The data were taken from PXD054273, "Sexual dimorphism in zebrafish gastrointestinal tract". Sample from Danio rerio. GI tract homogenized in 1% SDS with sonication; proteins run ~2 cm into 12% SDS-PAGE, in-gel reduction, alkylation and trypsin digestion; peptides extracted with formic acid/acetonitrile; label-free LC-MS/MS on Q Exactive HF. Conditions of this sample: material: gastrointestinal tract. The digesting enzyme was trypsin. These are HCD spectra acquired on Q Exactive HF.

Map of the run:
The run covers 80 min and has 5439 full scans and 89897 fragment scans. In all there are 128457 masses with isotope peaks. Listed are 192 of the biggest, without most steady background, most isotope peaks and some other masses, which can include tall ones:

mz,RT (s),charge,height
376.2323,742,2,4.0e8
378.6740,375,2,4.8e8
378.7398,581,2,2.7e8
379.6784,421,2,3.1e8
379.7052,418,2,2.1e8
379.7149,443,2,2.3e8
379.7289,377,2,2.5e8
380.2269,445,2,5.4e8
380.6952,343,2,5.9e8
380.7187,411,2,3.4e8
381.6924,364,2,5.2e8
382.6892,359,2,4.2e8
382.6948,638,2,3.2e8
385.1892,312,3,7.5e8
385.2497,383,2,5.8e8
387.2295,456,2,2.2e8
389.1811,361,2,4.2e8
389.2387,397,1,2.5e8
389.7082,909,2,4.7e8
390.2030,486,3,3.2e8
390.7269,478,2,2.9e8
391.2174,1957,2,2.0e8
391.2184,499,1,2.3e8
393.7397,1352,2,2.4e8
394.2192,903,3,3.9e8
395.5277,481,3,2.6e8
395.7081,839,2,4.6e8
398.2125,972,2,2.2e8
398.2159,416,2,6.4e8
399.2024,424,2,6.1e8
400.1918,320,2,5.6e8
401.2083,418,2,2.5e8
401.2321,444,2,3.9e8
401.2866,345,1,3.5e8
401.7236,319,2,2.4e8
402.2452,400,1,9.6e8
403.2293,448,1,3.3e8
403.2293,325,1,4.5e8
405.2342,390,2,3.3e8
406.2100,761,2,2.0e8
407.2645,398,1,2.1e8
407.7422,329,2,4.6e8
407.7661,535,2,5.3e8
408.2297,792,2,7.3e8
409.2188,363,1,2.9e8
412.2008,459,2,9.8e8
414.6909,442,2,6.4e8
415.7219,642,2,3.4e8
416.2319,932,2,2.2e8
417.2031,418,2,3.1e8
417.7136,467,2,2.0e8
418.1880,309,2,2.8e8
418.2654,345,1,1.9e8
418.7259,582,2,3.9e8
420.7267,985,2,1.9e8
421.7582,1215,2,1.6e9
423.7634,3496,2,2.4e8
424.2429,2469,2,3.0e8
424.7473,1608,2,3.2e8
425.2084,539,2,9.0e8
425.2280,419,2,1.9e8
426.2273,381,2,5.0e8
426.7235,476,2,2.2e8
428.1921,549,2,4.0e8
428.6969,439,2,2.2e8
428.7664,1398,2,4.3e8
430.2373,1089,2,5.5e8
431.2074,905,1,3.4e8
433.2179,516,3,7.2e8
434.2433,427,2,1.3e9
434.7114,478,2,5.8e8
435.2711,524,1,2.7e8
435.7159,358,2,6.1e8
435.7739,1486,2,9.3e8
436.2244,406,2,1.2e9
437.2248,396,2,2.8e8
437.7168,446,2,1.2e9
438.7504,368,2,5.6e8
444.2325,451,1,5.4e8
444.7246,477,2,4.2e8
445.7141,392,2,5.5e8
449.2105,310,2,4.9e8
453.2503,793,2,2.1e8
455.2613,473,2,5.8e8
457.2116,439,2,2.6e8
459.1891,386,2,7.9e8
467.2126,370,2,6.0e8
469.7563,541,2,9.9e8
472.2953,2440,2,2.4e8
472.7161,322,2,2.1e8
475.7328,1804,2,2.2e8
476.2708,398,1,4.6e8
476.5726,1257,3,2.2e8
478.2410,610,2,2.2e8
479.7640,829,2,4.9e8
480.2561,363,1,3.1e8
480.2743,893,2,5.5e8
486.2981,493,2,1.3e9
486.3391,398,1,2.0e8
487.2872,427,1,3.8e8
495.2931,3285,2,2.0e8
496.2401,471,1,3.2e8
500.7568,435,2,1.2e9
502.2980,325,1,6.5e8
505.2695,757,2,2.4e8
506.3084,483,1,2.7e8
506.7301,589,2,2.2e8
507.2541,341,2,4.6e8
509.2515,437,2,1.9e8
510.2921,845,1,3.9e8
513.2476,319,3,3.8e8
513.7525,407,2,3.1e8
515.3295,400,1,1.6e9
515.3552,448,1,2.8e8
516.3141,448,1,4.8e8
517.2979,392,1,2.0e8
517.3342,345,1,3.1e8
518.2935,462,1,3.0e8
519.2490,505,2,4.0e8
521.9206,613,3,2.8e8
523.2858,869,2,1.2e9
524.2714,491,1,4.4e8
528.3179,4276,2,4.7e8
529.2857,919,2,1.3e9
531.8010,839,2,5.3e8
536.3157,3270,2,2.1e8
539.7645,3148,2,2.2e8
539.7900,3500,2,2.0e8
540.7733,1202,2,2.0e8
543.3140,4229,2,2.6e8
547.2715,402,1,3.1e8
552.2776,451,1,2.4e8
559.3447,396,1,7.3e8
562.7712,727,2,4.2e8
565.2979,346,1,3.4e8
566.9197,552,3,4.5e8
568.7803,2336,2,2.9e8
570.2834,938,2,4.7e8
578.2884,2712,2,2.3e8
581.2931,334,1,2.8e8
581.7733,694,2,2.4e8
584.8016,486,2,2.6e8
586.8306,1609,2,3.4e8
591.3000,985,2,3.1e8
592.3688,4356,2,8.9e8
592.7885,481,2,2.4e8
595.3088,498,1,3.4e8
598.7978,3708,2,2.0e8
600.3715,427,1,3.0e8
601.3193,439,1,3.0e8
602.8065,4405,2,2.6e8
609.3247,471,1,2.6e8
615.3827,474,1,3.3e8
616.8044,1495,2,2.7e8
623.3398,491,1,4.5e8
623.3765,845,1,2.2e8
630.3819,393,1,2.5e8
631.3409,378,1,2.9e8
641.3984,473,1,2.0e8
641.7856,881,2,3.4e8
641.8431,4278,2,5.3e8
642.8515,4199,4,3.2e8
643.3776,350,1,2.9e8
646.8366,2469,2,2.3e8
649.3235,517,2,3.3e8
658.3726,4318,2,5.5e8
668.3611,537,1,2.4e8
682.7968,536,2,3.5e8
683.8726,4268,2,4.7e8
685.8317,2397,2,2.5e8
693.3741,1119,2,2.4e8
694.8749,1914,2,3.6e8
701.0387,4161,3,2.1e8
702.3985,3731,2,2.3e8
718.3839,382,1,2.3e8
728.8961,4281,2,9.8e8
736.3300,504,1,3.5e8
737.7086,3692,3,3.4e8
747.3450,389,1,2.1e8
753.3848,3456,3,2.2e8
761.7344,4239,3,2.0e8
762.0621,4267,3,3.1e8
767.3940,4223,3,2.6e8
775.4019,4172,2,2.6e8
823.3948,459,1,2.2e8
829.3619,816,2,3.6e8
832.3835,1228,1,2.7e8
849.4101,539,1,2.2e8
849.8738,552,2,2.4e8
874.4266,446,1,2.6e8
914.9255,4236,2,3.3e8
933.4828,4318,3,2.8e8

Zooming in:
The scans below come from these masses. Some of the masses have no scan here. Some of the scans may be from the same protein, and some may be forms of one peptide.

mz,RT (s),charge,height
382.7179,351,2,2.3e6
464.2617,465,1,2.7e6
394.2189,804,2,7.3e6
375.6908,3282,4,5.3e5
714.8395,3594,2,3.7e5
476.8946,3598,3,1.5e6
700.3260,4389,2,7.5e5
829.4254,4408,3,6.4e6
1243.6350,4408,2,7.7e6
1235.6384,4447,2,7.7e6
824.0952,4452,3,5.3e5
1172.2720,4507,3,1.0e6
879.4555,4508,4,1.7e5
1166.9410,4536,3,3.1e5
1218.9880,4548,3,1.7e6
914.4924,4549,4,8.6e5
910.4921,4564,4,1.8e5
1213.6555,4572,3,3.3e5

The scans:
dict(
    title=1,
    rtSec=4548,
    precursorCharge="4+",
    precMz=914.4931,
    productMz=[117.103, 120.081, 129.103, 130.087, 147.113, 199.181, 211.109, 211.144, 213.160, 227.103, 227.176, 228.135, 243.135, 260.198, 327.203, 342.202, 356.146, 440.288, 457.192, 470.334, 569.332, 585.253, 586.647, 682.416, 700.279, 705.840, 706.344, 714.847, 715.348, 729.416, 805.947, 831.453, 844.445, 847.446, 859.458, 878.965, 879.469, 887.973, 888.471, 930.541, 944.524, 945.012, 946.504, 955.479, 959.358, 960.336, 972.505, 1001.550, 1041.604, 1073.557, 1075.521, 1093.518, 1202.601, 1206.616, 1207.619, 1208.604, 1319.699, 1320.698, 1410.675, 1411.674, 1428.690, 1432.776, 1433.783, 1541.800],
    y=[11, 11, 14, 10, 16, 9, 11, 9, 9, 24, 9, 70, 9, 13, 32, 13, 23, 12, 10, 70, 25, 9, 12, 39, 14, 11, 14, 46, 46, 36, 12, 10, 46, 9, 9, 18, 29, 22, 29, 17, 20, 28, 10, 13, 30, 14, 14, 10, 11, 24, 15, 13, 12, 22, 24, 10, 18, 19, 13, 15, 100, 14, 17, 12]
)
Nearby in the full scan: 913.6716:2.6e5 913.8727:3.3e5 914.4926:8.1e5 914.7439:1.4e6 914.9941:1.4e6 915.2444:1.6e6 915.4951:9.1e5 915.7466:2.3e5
Fragment annotation:
- y1, 147.113
- y2, 260.198
- y4, 470.334
- y7, 729.416
- y8, 844.445
- y9, 972.505
- y10, 1073.557
- y11, 1202.601
- y13, 1428.690
- y13²⁺, 714.847
- b2, 228.135
- b3, 327.203
- b4, 440.288
- b5, 569.332
- b6, 682.416
- b9, 1041.604
- b15²⁺, 887.973
- b16²⁺, 944.524
- y1-H2O, 129.103
- y1-NH3, 130.087
- y9-NH3, 955.479
- y13-H2O, 1410.675
- y13-NH3, 1411.674
- y13-H2O²⁺, 705.840
- y13-NH3²⁺, 706.344
- b2-NH3, 211.109
- b14-NH3²⁺, 805.947
- b15-H2O²⁺, 878.965
- int. LI-CO, 199.181
- int. LP, 211.144
- int. VL, 213.160
- int. PE, 227.103
- int. LI, 227.176
- int. LE, 243.135
- int. VLE, 342.202
- int. PEE, 356.146
- int. PEET, 457.192
- int. PEETQ, 585.253
- int. PEETQD, 700.279
- y13²⁺ iso1, 715.348
- b15-H2O²⁺ iso1, 879.469
- b15²⁺ iso1, 888.471
Potential peptides: {"VQVLELPYVKEELSM(ox)LILLPEETQDGSDPLLK": "confident"}

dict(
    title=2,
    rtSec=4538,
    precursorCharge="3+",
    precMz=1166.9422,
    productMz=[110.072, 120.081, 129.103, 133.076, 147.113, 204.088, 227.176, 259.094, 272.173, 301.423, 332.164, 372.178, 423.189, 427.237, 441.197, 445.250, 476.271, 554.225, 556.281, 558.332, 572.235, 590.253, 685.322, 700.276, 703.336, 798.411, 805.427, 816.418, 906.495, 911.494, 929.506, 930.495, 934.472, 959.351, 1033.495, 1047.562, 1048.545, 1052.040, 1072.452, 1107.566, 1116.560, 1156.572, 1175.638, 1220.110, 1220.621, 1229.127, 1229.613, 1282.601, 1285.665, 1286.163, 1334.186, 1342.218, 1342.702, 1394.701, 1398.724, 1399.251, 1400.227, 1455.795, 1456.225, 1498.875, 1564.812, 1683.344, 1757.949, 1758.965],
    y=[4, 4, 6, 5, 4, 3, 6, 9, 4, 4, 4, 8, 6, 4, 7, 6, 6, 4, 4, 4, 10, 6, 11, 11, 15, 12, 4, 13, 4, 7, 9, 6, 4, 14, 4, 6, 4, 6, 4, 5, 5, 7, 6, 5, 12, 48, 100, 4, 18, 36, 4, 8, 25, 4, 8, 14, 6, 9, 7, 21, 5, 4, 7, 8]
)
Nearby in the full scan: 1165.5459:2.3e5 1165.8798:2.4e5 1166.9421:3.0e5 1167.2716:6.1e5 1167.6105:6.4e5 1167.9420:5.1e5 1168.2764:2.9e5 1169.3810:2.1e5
Fragment annotation:
- y1, 147.113
- y4, 476.271
- y7, 805.427
- y8, 934.472
- y9, 1047.562
- y10, 1175.638
- y13, 1498.875
- y16, 1757.949
- y22²⁺, 1229.127
- y23²⁺, 1285.665
- y24²⁺, 1342.218
- b2, 259.094
- b3, 372.178
- b5, 590.253
- b6, 703.336
- b7, 816.418
- b8, 929.506
- y1-H2O, 129.103
- y20-NH3²⁺, 1107.566
- y22-H2O²⁺, 1220.110
- y22-NH3²⁺, 1220.621
- b4-H2O, 441.197
- b5-H2O, 572.235
- b6-H2O, 685.322
- b7-H2O, 798.411
- b8-H2O, 911.494
- int. LI, 227.176
- int. LSM, 332.164
- int. LSML, 445.250
- int. PEETQD, 700.276
- y23²⁺ iso1, 1286.163
- y16 iso1, 1758.965
Potential peptides: {"EELSMLILLPEETQDGSDPLLKLESELTIDK": "confident"}

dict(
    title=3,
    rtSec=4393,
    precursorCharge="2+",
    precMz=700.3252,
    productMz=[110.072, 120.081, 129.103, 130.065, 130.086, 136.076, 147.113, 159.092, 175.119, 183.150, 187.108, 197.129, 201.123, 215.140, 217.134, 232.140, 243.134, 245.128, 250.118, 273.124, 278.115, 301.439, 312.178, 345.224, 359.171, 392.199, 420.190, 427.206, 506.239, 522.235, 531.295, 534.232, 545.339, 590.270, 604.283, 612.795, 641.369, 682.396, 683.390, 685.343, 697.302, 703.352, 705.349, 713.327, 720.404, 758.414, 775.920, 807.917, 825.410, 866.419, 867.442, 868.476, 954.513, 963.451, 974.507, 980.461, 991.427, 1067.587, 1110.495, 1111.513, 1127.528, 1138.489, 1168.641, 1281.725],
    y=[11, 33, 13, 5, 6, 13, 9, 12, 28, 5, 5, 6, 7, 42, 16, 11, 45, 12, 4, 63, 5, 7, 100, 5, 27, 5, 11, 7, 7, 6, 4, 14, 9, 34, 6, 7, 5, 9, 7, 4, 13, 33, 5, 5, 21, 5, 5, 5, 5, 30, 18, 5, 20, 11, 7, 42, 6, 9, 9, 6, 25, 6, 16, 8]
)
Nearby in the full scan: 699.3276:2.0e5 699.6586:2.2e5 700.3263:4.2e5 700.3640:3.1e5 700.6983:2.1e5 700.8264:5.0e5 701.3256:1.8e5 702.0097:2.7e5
Fragment annotation:
- y1, 175.119
- y2, 312.178
- y3, 427.206
- y4, 590.270
- y5, 703.352
- y6, 866.419
- y7, 980.461
- y8, 1127.528
- y9²⁺, 612.795
- b2, 273.124
- b3, 420.190
- b4, 534.232
- b5, 697.302
- y5-H2O, 685.343
- y8-NH3, 1110.495
- y9-NH3²⁺, 604.283
- a2, 245.128
- a3, 392.199
- a4, 506.239
- int. NY-CO, 250.118
- int. NY, 278.115
- int. PFN, 359.171
- int. PFNY, 522.235
- H immonium, 110.072
- F immonium, 120.081
- Y immonium, 136.076
Potential peptides: {"(fo)-FPFNYIYDHR": "fairly confident"}

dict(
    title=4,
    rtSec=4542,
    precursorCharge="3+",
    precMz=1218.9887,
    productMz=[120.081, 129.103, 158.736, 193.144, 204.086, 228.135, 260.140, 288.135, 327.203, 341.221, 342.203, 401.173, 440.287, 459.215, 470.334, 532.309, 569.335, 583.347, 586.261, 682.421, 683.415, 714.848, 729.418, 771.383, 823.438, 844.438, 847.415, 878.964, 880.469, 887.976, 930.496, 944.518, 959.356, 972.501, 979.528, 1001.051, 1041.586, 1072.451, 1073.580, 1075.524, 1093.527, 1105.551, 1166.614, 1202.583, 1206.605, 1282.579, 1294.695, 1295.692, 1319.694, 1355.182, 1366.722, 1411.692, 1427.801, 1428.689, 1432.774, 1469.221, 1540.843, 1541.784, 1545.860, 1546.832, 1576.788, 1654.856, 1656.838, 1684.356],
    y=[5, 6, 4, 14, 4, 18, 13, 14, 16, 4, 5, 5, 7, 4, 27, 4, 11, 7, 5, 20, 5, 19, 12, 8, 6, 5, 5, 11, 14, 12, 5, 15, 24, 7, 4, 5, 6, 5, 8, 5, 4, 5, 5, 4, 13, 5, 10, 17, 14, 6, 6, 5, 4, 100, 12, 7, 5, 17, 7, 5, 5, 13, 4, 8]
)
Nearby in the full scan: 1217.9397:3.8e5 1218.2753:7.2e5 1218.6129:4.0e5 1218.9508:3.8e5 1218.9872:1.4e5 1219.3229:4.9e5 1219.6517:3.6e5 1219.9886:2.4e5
Same neutral mass as scan 1, at another charge and at about the same time. The peaks in common include that scan's b16²⁺, y4, y7, y8, y9, y11, y13 and y13²⁺.
Fragment annotation:
- y4, 470.334
- y7, 729.418
- y8, 844.438
- y9, 972.501
- y11, 1202.583
- y13, 1428.689
- y13²⁺, 714.848
- y14, 1541.784
- y14²⁺, 771.383
- y15, 1654.856
- b2, 228.135
- b3, 327.203
- b4, 440.287
- b5, 569.335
- b6, 682.421
- b9, 1041.586
- b12, 1427.801
- b13, 1540.843
- b15²⁺, 887.976
- b16²⁺, 944.518
- b17²⁺, 1001.051
- y1-H2O, 129.103
- b15-H2O²⁺, 878.964
- int. QVL, 341.221
- int. VLE, 342.203
Potential peptides: {"VQVLELPYVKEELSM(ox)LILLPEETQDGSDPLLK": "confident"}
Probable second peptide in the scan: TWSQTIDLTADVIGEQVNEWAPFAVGPGHGVQTK (3+), giving b2 288.135, y5 532.309, y8 823.438, y9 880.469, y10 979.528, y13 1294.695

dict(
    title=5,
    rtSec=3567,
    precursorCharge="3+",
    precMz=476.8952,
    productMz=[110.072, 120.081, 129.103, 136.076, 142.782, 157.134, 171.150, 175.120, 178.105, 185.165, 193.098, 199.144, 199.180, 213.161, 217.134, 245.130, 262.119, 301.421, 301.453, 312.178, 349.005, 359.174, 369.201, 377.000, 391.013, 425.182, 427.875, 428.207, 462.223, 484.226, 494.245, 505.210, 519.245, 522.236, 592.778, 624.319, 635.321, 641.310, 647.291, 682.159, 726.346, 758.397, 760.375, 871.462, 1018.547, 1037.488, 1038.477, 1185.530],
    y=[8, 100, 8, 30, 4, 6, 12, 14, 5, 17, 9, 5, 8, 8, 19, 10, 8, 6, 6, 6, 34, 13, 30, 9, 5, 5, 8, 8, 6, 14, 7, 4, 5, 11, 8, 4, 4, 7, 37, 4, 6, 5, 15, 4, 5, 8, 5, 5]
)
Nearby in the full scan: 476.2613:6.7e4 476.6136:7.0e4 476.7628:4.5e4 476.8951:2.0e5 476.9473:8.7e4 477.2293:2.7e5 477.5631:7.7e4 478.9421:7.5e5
Fragment annotation:
- y1, 175.120
- y2, 369.201
- y3, 484.226
- y4, 647.291
- y5, 760.375
- y6²⁺, 462.223
- y7, 1037.488
- y7²⁺, 519.245
- y8²⁺, 592.778
- y9²⁺, 641.310
- y9³⁺, 427.875
- b2, 245.130
- a2, 217.134
- int. FN, 262.119
- int. PFN, 359.174
- int. FNY, 425.182
- int. PFNY, 522.236
- int. PFNYI, 635.321
- H immonium, 110.072
- F immonium, 120.081
- Y immonium, 136.076
- y9³⁺ iso1, 428.207
Potential peptides: {"FPFNYIYDH(cam)R": "leaning", "FPFNYIYD(cam)HR": "doubtful"}
The peaks do not settle the modification site.

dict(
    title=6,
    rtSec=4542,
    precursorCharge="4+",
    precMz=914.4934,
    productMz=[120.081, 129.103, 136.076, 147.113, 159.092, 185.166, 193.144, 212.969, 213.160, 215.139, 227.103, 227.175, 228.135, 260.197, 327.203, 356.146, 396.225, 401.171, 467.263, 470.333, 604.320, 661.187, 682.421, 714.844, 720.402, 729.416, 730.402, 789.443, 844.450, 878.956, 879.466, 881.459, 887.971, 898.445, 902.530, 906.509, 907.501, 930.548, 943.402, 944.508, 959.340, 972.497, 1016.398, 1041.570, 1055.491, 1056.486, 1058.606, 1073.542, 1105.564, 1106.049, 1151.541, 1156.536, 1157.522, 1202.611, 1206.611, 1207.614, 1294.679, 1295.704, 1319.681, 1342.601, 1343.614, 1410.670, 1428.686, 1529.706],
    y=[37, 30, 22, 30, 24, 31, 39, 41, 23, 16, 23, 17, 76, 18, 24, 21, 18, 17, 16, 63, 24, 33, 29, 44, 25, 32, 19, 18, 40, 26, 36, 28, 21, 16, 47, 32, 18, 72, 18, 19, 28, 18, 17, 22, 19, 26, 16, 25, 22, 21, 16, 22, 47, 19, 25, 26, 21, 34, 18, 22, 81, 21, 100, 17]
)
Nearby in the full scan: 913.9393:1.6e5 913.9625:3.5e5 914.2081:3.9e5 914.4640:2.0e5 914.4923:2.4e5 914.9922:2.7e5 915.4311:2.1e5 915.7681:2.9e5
The same neutral mass as scan 4, in a different charge state and at about the same time. Shared peaks include scan 4's b15²⁺, b16²⁺, y4, y7, y8, y9, y13 and y13²⁺.
Fragment annotation:
- y1, 147.113
- y2, 260.197
- y4, 470.333
- y7, 729.416
- y8, 844.450
- y9, 972.497
- y10, 1073.542
- y13, 1428.686
- y13²⁺, 714.844
- b2, 228.135
- b3, 327.203
- b6, 682.421
- b15²⁺, 887.971
- b16²⁺, 944.508
- y1-H2O, 129.103
- y13-H2O, 1410.670
- b15-H2O²⁺, 878.956
- b15-NH3²⁺, 879.466
- int. PEE, 356.146
- Y immonium, 136.076
Potential peptides: {"VQVLELPYVKEELSM(ox)LILLPEETQDGSDPLLK": "fairly confident"}

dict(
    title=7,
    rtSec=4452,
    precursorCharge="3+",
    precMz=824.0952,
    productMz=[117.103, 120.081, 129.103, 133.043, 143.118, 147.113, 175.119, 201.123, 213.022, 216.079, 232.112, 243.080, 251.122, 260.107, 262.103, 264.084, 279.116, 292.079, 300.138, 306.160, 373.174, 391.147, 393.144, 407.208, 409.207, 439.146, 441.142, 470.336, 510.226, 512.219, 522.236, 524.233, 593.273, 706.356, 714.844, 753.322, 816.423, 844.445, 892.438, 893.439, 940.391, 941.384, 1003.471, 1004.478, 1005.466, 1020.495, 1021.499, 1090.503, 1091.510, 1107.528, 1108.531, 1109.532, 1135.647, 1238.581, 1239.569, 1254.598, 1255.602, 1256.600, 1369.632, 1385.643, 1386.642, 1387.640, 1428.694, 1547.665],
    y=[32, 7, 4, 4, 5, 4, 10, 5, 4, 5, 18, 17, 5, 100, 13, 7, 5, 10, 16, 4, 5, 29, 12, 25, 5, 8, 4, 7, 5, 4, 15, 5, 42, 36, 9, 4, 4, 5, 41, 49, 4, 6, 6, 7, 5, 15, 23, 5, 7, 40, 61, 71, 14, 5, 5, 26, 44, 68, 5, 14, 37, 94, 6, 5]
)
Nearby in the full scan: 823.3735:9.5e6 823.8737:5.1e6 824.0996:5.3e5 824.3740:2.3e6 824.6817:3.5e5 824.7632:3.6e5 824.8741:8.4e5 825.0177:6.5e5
Compared with scan 2, this peptide measures about 1028.54 Da lighter. Shared peaks include scan 2's b7 and y1. Moved by the same mass, divided by the ion's charge: scan 2's y13 to 470.336 (y4 here), y22²⁺ to 714.844 (y13²⁺ here).
Fragment annotation:
- y1, 147.113
- y4, 470.336
- y8, 844.445
- y13, 1428.694
- y13²⁺, 714.844
- b7, 816.423
- y1-H2O, 129.103
Potential peptides: {"EELSMLILLPEETQDGSDPLLK": "tentative"}
Probable second peptide in the scan: VC(cam)MFSQWIADTMR (2+), giving y1 175.119, b2 260.107, y2 306.160, b3 391.147, y3 407.208, y4 522.236, y5 593.273, y6 706.356, y7 892.438, y8 1020.495, y9 1107.528, y10 1254.598, y11 1385.643

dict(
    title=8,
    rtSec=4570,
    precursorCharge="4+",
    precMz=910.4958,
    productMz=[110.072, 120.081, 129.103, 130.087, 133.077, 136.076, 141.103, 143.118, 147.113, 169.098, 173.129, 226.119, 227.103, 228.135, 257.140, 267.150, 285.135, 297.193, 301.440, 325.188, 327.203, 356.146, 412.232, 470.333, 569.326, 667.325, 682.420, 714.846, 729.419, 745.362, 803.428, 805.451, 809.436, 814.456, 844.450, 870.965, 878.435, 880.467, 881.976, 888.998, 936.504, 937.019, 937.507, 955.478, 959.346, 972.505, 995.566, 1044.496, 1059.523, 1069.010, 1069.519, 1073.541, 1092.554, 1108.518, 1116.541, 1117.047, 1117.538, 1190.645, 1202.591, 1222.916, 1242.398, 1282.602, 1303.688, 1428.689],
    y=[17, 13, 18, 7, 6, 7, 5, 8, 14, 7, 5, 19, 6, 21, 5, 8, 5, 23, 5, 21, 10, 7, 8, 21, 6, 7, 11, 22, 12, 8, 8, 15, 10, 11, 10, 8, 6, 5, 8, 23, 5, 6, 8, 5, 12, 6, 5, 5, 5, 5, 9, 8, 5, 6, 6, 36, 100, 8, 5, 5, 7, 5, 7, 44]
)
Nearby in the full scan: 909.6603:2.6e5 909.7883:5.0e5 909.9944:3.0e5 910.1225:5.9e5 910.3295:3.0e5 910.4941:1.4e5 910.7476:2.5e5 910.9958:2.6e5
Compared with scan 1, the neutral mass is about 15.99 Da lighter. Shared peaks include that scan's y4, y7, y8, y9, y10, y11, y13 and y13²⁺.
Fragment annotation:
- y1, 147.113
- y4, 470.333
- y7, 729.419
- y8, 844.450
- y9, 972.505
- y10, 1073.541
- y11, 1202.591
- y13, 1428.689
- y13²⁺, 714.846
- b2, 228.135
- b3, 327.203
- b5, 569.326
- b6, 682.420
- b14²⁺, 814.456
- b16²⁺, 936.504
- y1-H2O, 129.103
- y1-NH3, 130.087
- y9-NH3, 955.478
- b14-H2O²⁺, 805.451
- b15-H2O²⁺, 870.965
- int. PEE, 356.146
- Y immonium, 136.076
Potential peptides: {"VQVLELPYVKEELSMLILLPEETQDGSDPLLK": "fairly confident"}

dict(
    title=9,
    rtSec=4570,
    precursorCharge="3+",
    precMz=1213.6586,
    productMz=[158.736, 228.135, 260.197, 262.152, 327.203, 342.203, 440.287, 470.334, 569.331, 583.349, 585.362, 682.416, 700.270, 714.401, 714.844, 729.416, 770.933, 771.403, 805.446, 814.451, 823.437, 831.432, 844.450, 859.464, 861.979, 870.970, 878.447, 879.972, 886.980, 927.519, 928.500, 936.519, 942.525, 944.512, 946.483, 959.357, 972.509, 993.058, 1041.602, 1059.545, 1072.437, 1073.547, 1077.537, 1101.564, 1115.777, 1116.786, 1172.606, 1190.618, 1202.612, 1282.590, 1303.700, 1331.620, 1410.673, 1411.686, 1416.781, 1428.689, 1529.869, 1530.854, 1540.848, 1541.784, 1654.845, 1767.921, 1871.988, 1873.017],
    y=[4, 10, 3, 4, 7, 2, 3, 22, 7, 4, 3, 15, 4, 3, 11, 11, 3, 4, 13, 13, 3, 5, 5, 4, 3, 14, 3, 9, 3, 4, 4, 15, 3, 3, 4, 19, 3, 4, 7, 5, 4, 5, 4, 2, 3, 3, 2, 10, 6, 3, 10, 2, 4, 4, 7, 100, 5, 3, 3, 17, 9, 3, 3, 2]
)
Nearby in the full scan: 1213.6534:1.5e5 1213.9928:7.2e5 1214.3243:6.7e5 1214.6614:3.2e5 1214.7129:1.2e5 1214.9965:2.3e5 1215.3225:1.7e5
Same neutral mass as scan 8, in a different charge state and at about the same time. The peaks in common include scan 8's y4, y7, y8, y9, y10, y11, y13 and y13²⁺.
Fragment annotation:
- y2, 260.197
- y4, 470.334
- y5, 585.362
- y7, 729.416
- y8, 844.450
- y9, 972.509
- y10, 1073.547
- y11, 1202.612
- y12, 1331.620
- y13, 1428.689
- y13²⁺, 714.844
- y14, 1541.784
- y14²⁺, 771.403
- y15, 1654.845
- y16, 1767.921
- b2, 228.135
- b3, 327.203
- b4, 440.287
- b5, 569.331
- b6, 682.416
- b8, 942.525
- b9, 1041.602
- b12²⁺, 714.401
- b13, 1540.848
- b13²⁺, 770.933
- b14²⁺, 814.451
- b15²⁺, 879.972
- b16, 1871.988
- b16²⁺, 936.519
- b17²⁺, 993.058
- y13-H2O, 1410.673
- y13-NH3, 1411.686
- b14-H2O²⁺, 805.446
- b15-H2O²⁺, 870.970
- b16-H2O²⁺, 927.519
- int. VLE, 342.203
Potential peptides: {"VQVLELPYVKEELSMLILLPEETQDGSDPLLK": "confident"}

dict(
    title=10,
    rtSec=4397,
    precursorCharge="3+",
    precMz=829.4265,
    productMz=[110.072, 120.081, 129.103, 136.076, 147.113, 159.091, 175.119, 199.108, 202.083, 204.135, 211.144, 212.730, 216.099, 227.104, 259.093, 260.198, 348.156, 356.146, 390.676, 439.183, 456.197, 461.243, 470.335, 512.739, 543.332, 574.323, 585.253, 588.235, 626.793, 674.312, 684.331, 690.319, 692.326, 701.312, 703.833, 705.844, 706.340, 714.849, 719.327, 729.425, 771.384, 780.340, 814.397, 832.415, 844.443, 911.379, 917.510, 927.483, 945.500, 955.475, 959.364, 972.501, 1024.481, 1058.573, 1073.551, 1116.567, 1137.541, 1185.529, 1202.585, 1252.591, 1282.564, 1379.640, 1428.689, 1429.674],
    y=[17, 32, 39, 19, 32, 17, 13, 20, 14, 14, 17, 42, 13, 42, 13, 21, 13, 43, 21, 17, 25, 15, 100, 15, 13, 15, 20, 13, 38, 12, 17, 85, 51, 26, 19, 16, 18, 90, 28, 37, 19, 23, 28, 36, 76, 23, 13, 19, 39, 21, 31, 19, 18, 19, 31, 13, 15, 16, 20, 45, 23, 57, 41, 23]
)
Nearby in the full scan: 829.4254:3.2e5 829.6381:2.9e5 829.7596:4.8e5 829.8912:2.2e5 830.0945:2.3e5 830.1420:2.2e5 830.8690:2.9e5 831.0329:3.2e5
Relative to scan 1, the neutral mass is about 1168.69 Da lighter. The peaks in common include that scan's y2, y4, y8, y9, y10, y11, y13 and y13²⁺.
Fragment annotation:
- y1, 147.113
- y2, 260.198
- y4, 470.335
- y8, 844.443
- y9, 972.501
- y10, 1073.551
- y11, 1202.585
- y13, 1428.689
- y13²⁺, 714.849
- y14²⁺, 771.384
- b2, 259.093
- b6, 719.327
- b7, 832.415
- b8, 945.500
- y1-H2O, 129.103
- y9-NH3, 955.475
- y13-H2O²⁺, 705.844
- y13-NH3²⁺, 706.340
- b5-H2O, 588.235
- b7-H2O, 814.397
- b8-H2O, 927.483
- a8, 917.510
- int. PE-CO, 199.108
- int. LP, 211.144
- int. PE, 227.104
- int. PEE, 356.146
- int. LSM(ox)L, 461.243
- int. PEETQ, 585.253
Potential peptides: {"EELSM(ox)LILLPEETQDGSDPLLK": "confident"}
Probable second peptide in the scan: HDQHYVMILDPGISNSQPPGSYWPFDEGK (4+), giving y2 204.135, y6 692.326, b6 780.340, b7 911.379, y10 1185.529, y12 1379.640

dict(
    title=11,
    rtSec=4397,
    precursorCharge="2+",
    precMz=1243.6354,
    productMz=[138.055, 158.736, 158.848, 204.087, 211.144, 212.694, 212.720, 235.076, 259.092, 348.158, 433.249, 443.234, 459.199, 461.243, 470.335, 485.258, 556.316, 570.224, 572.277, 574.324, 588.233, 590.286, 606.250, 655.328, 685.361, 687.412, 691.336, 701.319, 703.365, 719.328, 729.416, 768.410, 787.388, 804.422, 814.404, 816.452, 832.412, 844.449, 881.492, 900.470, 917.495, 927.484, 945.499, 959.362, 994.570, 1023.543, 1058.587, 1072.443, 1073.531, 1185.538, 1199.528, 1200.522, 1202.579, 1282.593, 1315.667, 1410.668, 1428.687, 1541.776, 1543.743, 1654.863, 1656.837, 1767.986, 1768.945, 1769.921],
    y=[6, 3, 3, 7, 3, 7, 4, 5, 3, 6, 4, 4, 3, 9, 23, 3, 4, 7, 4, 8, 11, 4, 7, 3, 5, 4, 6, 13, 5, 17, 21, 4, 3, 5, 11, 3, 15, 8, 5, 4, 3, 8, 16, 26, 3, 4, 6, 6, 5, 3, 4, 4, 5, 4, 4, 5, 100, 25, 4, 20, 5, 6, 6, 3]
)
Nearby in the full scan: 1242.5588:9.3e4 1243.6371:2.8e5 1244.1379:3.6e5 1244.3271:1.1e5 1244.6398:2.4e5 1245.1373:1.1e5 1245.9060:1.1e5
The same neutral mass as scan 10, at another charge and at about the same time. Shared peaks include that scan's b2, b6, b7, b8, y4, y8, y11 and y13.
Fragment annotation:
- y4, 470.335
- y7, 729.416
- y8, 844.449
- y11, 1202.579
- y13, 1428.687
- y14, 1541.776
- y15, 1654.863
- b2, 259.092
- b5, 606.250
- b6, 719.328
- b7, 832.412
- b8, 945.499
- b9, 1058.587
- y13-H2O, 1410.668
- b5-H2O, 588.233
- b6-CH4SO, 655.328
- b6-H2O, 701.319
- b7-H2O, 814.404
- b8-H2O, 927.484
- a6, 691.336
- a7, 804.422
- int. LP, 211.144
- int. SM(ox), 235.076
- int. LSM(ox), 348.158
- int. LSM(ox)L, 461.243
Potential peptides: {"EELSM(ox)LILLPEETQDGSDPLLK": "confident"}

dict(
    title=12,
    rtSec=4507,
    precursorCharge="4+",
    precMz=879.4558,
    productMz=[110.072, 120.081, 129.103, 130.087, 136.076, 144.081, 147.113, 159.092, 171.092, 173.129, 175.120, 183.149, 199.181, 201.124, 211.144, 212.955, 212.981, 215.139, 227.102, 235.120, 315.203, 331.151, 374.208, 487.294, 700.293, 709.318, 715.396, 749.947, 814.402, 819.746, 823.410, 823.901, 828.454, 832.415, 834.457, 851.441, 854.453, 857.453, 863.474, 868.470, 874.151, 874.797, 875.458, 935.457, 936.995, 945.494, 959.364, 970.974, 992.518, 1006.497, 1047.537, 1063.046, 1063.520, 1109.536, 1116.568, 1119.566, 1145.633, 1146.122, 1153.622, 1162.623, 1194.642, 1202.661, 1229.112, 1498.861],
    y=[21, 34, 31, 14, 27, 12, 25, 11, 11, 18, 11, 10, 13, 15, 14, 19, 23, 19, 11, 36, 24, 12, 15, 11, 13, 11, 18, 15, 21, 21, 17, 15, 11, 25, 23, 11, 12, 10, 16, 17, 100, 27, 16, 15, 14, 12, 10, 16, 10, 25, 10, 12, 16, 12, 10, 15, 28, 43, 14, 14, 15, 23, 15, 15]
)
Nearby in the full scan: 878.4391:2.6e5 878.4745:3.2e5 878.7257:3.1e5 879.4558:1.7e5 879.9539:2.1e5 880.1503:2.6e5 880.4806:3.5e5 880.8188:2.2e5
Against scan 2, the neutral mass is about 15.99 Da heavier. Shared peaks include scan 2's y1, y13 and y22²⁺. Moved by the same mass: scan 2's b7 to 832.415, b8 to 945.494.
Fragment annotation:
- y1, 147.113
- y9, 1047.537
- y13, 1498.861
- y13²⁺, 749.947
- y17²⁺, 936.995
- y22²⁺, 1229.112
- y22³⁺, 819.746
- y23³⁺, 857.453
- b7, 832.415
- b8, 945.494
- y1-H2O, 129.103
- y1-NH3, 130.087
- y18-NH3²⁺, 992.518
- b7-H2O, 814.402
Potential peptides: {"EELSM(ox)LILLPEETQDGSDPLLKLESELTIDK": "tentative"}

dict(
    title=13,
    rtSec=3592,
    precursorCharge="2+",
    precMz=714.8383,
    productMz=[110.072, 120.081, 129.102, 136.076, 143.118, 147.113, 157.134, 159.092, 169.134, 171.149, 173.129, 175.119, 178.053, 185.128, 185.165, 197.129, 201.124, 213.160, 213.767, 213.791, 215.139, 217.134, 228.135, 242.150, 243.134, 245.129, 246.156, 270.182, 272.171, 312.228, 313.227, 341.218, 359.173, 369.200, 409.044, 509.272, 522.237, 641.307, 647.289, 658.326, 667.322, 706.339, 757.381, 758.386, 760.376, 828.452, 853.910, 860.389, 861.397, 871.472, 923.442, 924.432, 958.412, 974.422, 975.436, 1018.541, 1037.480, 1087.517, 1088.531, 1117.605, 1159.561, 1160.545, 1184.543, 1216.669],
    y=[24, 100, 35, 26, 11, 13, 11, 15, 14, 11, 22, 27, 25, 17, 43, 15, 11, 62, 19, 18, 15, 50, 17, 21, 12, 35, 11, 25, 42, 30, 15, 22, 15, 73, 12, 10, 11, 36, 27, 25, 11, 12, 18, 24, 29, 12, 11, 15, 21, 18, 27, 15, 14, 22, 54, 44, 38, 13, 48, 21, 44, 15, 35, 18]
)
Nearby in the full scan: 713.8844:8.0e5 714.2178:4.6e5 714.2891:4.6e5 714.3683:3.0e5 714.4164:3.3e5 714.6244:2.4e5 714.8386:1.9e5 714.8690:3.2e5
Fragment annotation:
- y1, 175.119
- y2, 369.200
- y4, 647.289
- y5, 760.376
- y6, 923.442
- y7, 1037.480
- y8, 1184.543
- y9²⁺, 641.307
- b2, 245.129
- a2, 217.134
- int. PFN, 359.173
- int. PFNY, 522.237
- H immonium, 110.072
- F immonium, 120.081
- Y immonium, 136.076
Potential peptides: {"FPFNYIYDH(cam)R": "leaning"}

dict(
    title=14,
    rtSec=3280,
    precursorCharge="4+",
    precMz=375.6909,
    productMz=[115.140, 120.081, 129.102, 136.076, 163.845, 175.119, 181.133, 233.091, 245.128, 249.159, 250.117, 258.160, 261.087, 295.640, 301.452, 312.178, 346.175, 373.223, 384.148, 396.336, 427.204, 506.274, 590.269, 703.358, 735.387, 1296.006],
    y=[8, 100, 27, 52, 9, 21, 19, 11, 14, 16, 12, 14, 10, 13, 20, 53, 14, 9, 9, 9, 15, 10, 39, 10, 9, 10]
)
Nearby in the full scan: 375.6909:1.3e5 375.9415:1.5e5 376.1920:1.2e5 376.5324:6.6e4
Relative to scan 3, the neutral mass is about 100.10 Da heavier. Shared peaks include that scan's y1, y2, y3, y4 and y5. Moved by the same mass: that scan's b2 to 373.223 (b3 here).
Fragment annotation:
- y1, 175.119
- y2, 312.178
- y3, 427.204
- y4, 590.269
- y4²⁺, 295.640
- y5, 703.358
- b3, 373.223
- b2-H2O, 258.160
- int. FP, 245.128
- F immonium, 120.081
- Y immonium, 136.076
Potential peptides: {"KFPFNYIYDHR": "confident"}

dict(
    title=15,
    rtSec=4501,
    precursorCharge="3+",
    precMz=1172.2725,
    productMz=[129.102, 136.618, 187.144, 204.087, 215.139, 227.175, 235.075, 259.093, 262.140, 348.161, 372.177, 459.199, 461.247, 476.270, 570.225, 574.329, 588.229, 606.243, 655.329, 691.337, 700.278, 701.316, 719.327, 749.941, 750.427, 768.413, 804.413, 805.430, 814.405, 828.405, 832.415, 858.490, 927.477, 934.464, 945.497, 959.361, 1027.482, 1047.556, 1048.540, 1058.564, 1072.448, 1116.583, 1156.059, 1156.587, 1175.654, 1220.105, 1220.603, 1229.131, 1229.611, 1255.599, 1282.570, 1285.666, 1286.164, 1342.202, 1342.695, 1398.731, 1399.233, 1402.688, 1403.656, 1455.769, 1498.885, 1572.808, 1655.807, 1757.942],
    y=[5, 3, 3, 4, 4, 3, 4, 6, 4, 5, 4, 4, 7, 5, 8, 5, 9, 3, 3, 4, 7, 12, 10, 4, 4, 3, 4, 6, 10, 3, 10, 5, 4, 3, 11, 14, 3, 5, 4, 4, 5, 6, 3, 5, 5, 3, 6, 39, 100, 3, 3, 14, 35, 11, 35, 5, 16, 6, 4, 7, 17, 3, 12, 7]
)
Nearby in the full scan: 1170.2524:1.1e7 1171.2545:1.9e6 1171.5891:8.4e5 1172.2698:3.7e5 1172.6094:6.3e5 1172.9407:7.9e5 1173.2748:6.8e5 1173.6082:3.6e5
Relative to scan 2, this peptide measures about 15.99 Da heavier. Shared peaks include scan 2's y8, y9, y10, y13, y16, y22²⁺, y23²⁺ and y24²⁺. Shifted by that mass: that scan's b5 to 606.243, b6 to 719.327, b7 to 832.415, b8 to 945.497.
Fragment annotation:
- y2, 262.140
- y4, 476.270
- y7, 805.430
- y8, 934.464
- y9, 1047.556
- y10, 1175.654
- y13, 1498.885
- y13²⁺, 749.941
- y16, 1757.942
- y22²⁺, 1229.131
- y23²⁺, 1285.666
- y24²⁺, 1342.202
- y25²⁺, 1398.731
- b2, 259.093
- b3, 372.177
- b5, 606.243
- b6, 719.327
- b7, 832.415
- b8, 945.497
- y1-H2O, 129.102
- y22-H2O²⁺, 1220.105
- y22-NH3²⁺, 1220.603
- b5-H2O, 588.229
- b6-CH4SO, 655.329
- b6-H2O, 701.316
- b7-CH4SO, 768.413
- b7-H2O, 814.405
- b8-H2O, 927.477
- a6, 691.337
- a7, 804.413
- int. LT-CO, 187.144
- int. LT, 215.139
- int. LI, 227.175
- int. SM(ox), 235.075
- int. LSM(ox), 348.161
- int. PEETQD, 700.278
- y23²⁺ iso1, 1286.164
Potential peptides: {"EELSM(ox)LILLPEETQDGSDPLLKLESELTIDK": "confident"}

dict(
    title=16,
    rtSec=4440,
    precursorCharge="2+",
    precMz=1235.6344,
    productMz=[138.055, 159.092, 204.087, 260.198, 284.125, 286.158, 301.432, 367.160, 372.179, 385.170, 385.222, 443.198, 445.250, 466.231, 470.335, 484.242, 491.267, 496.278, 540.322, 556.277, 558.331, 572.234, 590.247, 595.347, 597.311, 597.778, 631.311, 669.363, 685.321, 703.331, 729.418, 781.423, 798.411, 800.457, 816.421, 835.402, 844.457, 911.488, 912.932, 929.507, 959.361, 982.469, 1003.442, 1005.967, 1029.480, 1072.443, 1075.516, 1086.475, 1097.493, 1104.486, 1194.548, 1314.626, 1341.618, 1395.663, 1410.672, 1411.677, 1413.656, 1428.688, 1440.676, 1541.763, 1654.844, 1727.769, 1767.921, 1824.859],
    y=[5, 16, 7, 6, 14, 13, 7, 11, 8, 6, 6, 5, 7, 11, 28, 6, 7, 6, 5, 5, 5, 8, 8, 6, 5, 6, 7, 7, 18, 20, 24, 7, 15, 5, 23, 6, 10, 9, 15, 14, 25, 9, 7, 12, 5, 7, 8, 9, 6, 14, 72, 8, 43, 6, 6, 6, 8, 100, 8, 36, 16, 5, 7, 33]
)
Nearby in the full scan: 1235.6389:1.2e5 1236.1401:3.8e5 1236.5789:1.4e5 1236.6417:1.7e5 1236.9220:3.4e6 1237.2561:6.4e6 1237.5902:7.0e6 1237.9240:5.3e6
Compared with scan 11, this peptide measures about 16.00 Da lighter. The peaks in common include that scan's y4, y7, y8, y13, y14 and y15. Shifted by that mass: scan 11's b5 to 590.247, b6 to 703.331, b7 to 816.421, b8 to 929.507.
Fragment annotation:
- y2, 260.198
- y4, 470.335
- y7, 729.418
- y8, 844.457
- y13, 1428.688
- y14, 1541.763
- y15, 1654.844
- y16, 1767.921
- b3, 372.179
- b5, 590.247
- b6, 703.331
- b7, 816.421
- b8, 929.507
- y12-NH3, 1314.626
- y13-H2O, 1410.672
- y13-NH3, 1411.677
- b5-H2O, 572.234
- b6-H2O, 685.321
- b7-H2O, 798.411
- b8-H2O, 911.488
- int. LSML, 445.250
Potential peptides: {"EELSMLILLPEETQDGSDPLLK": "fairly confident"}

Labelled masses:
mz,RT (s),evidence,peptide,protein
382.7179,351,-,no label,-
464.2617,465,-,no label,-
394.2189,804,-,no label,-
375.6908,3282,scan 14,KFPFNYIYDHR,serpinb1
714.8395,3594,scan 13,FPFNYIYDH(cam)R (uncertain),"serpinb1, if the peptide is right"
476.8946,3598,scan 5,FPFNYIYDH(cam)R (uncertain),"serpinb1, if the peptide is right"
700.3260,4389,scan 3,(fo)-FPFNYIYDHR,serpinb1
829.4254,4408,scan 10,EELSM(ox)LILLPEETQDGSDPLLK,serpinb1
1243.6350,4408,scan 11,EELSM(ox)LILLPEETQDGSDPLLK,serpinb1
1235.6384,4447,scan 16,EELSMLILLPEETQDGSDPLLK,serpinb1
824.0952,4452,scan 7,EELSMLILLPEETQDGSDPLLK (uncertain),"serpinb1, if the peptide is right"
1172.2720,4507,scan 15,EELSM(ox)LILLPEETQDGSDPLLKLESELTIDK,serpinb1
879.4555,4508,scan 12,EELSM(ox)LILLPEETQDGSDPLLKLESELTIDK (uncertain),"serpinb1, if the peptide is right"
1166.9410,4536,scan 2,EELSMLILLPEETQDGSDPLLKLESELTIDK,serpinb1
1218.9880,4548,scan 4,VQVLELPYVKEELSM(ox)LILLPEETQDGSDPLLK,serpinb1
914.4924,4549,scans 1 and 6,VQVLELPYVKEELSM(ox)LILLPEETQDGSDPLLK,serpinb1
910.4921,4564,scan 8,VQVLELPYVKEELSMLILLPEETQDGSDPLLK,serpinb1
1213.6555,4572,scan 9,VQVLELPYVKEELSMLILLPEETQDGSDPLLK,serpinb1

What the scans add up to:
- Scans 1, 2, 3, 4, 6, 8, 9, 10, 11, 14, 15 and 16: 5 peptides of Leukocyte elastase inhibitor isoform X1 (serpinb1, A0AC58I2K6). These scans cover residues 203-254 of its 380 residues. Scans 5, 7, 12 and 13 may belong here too.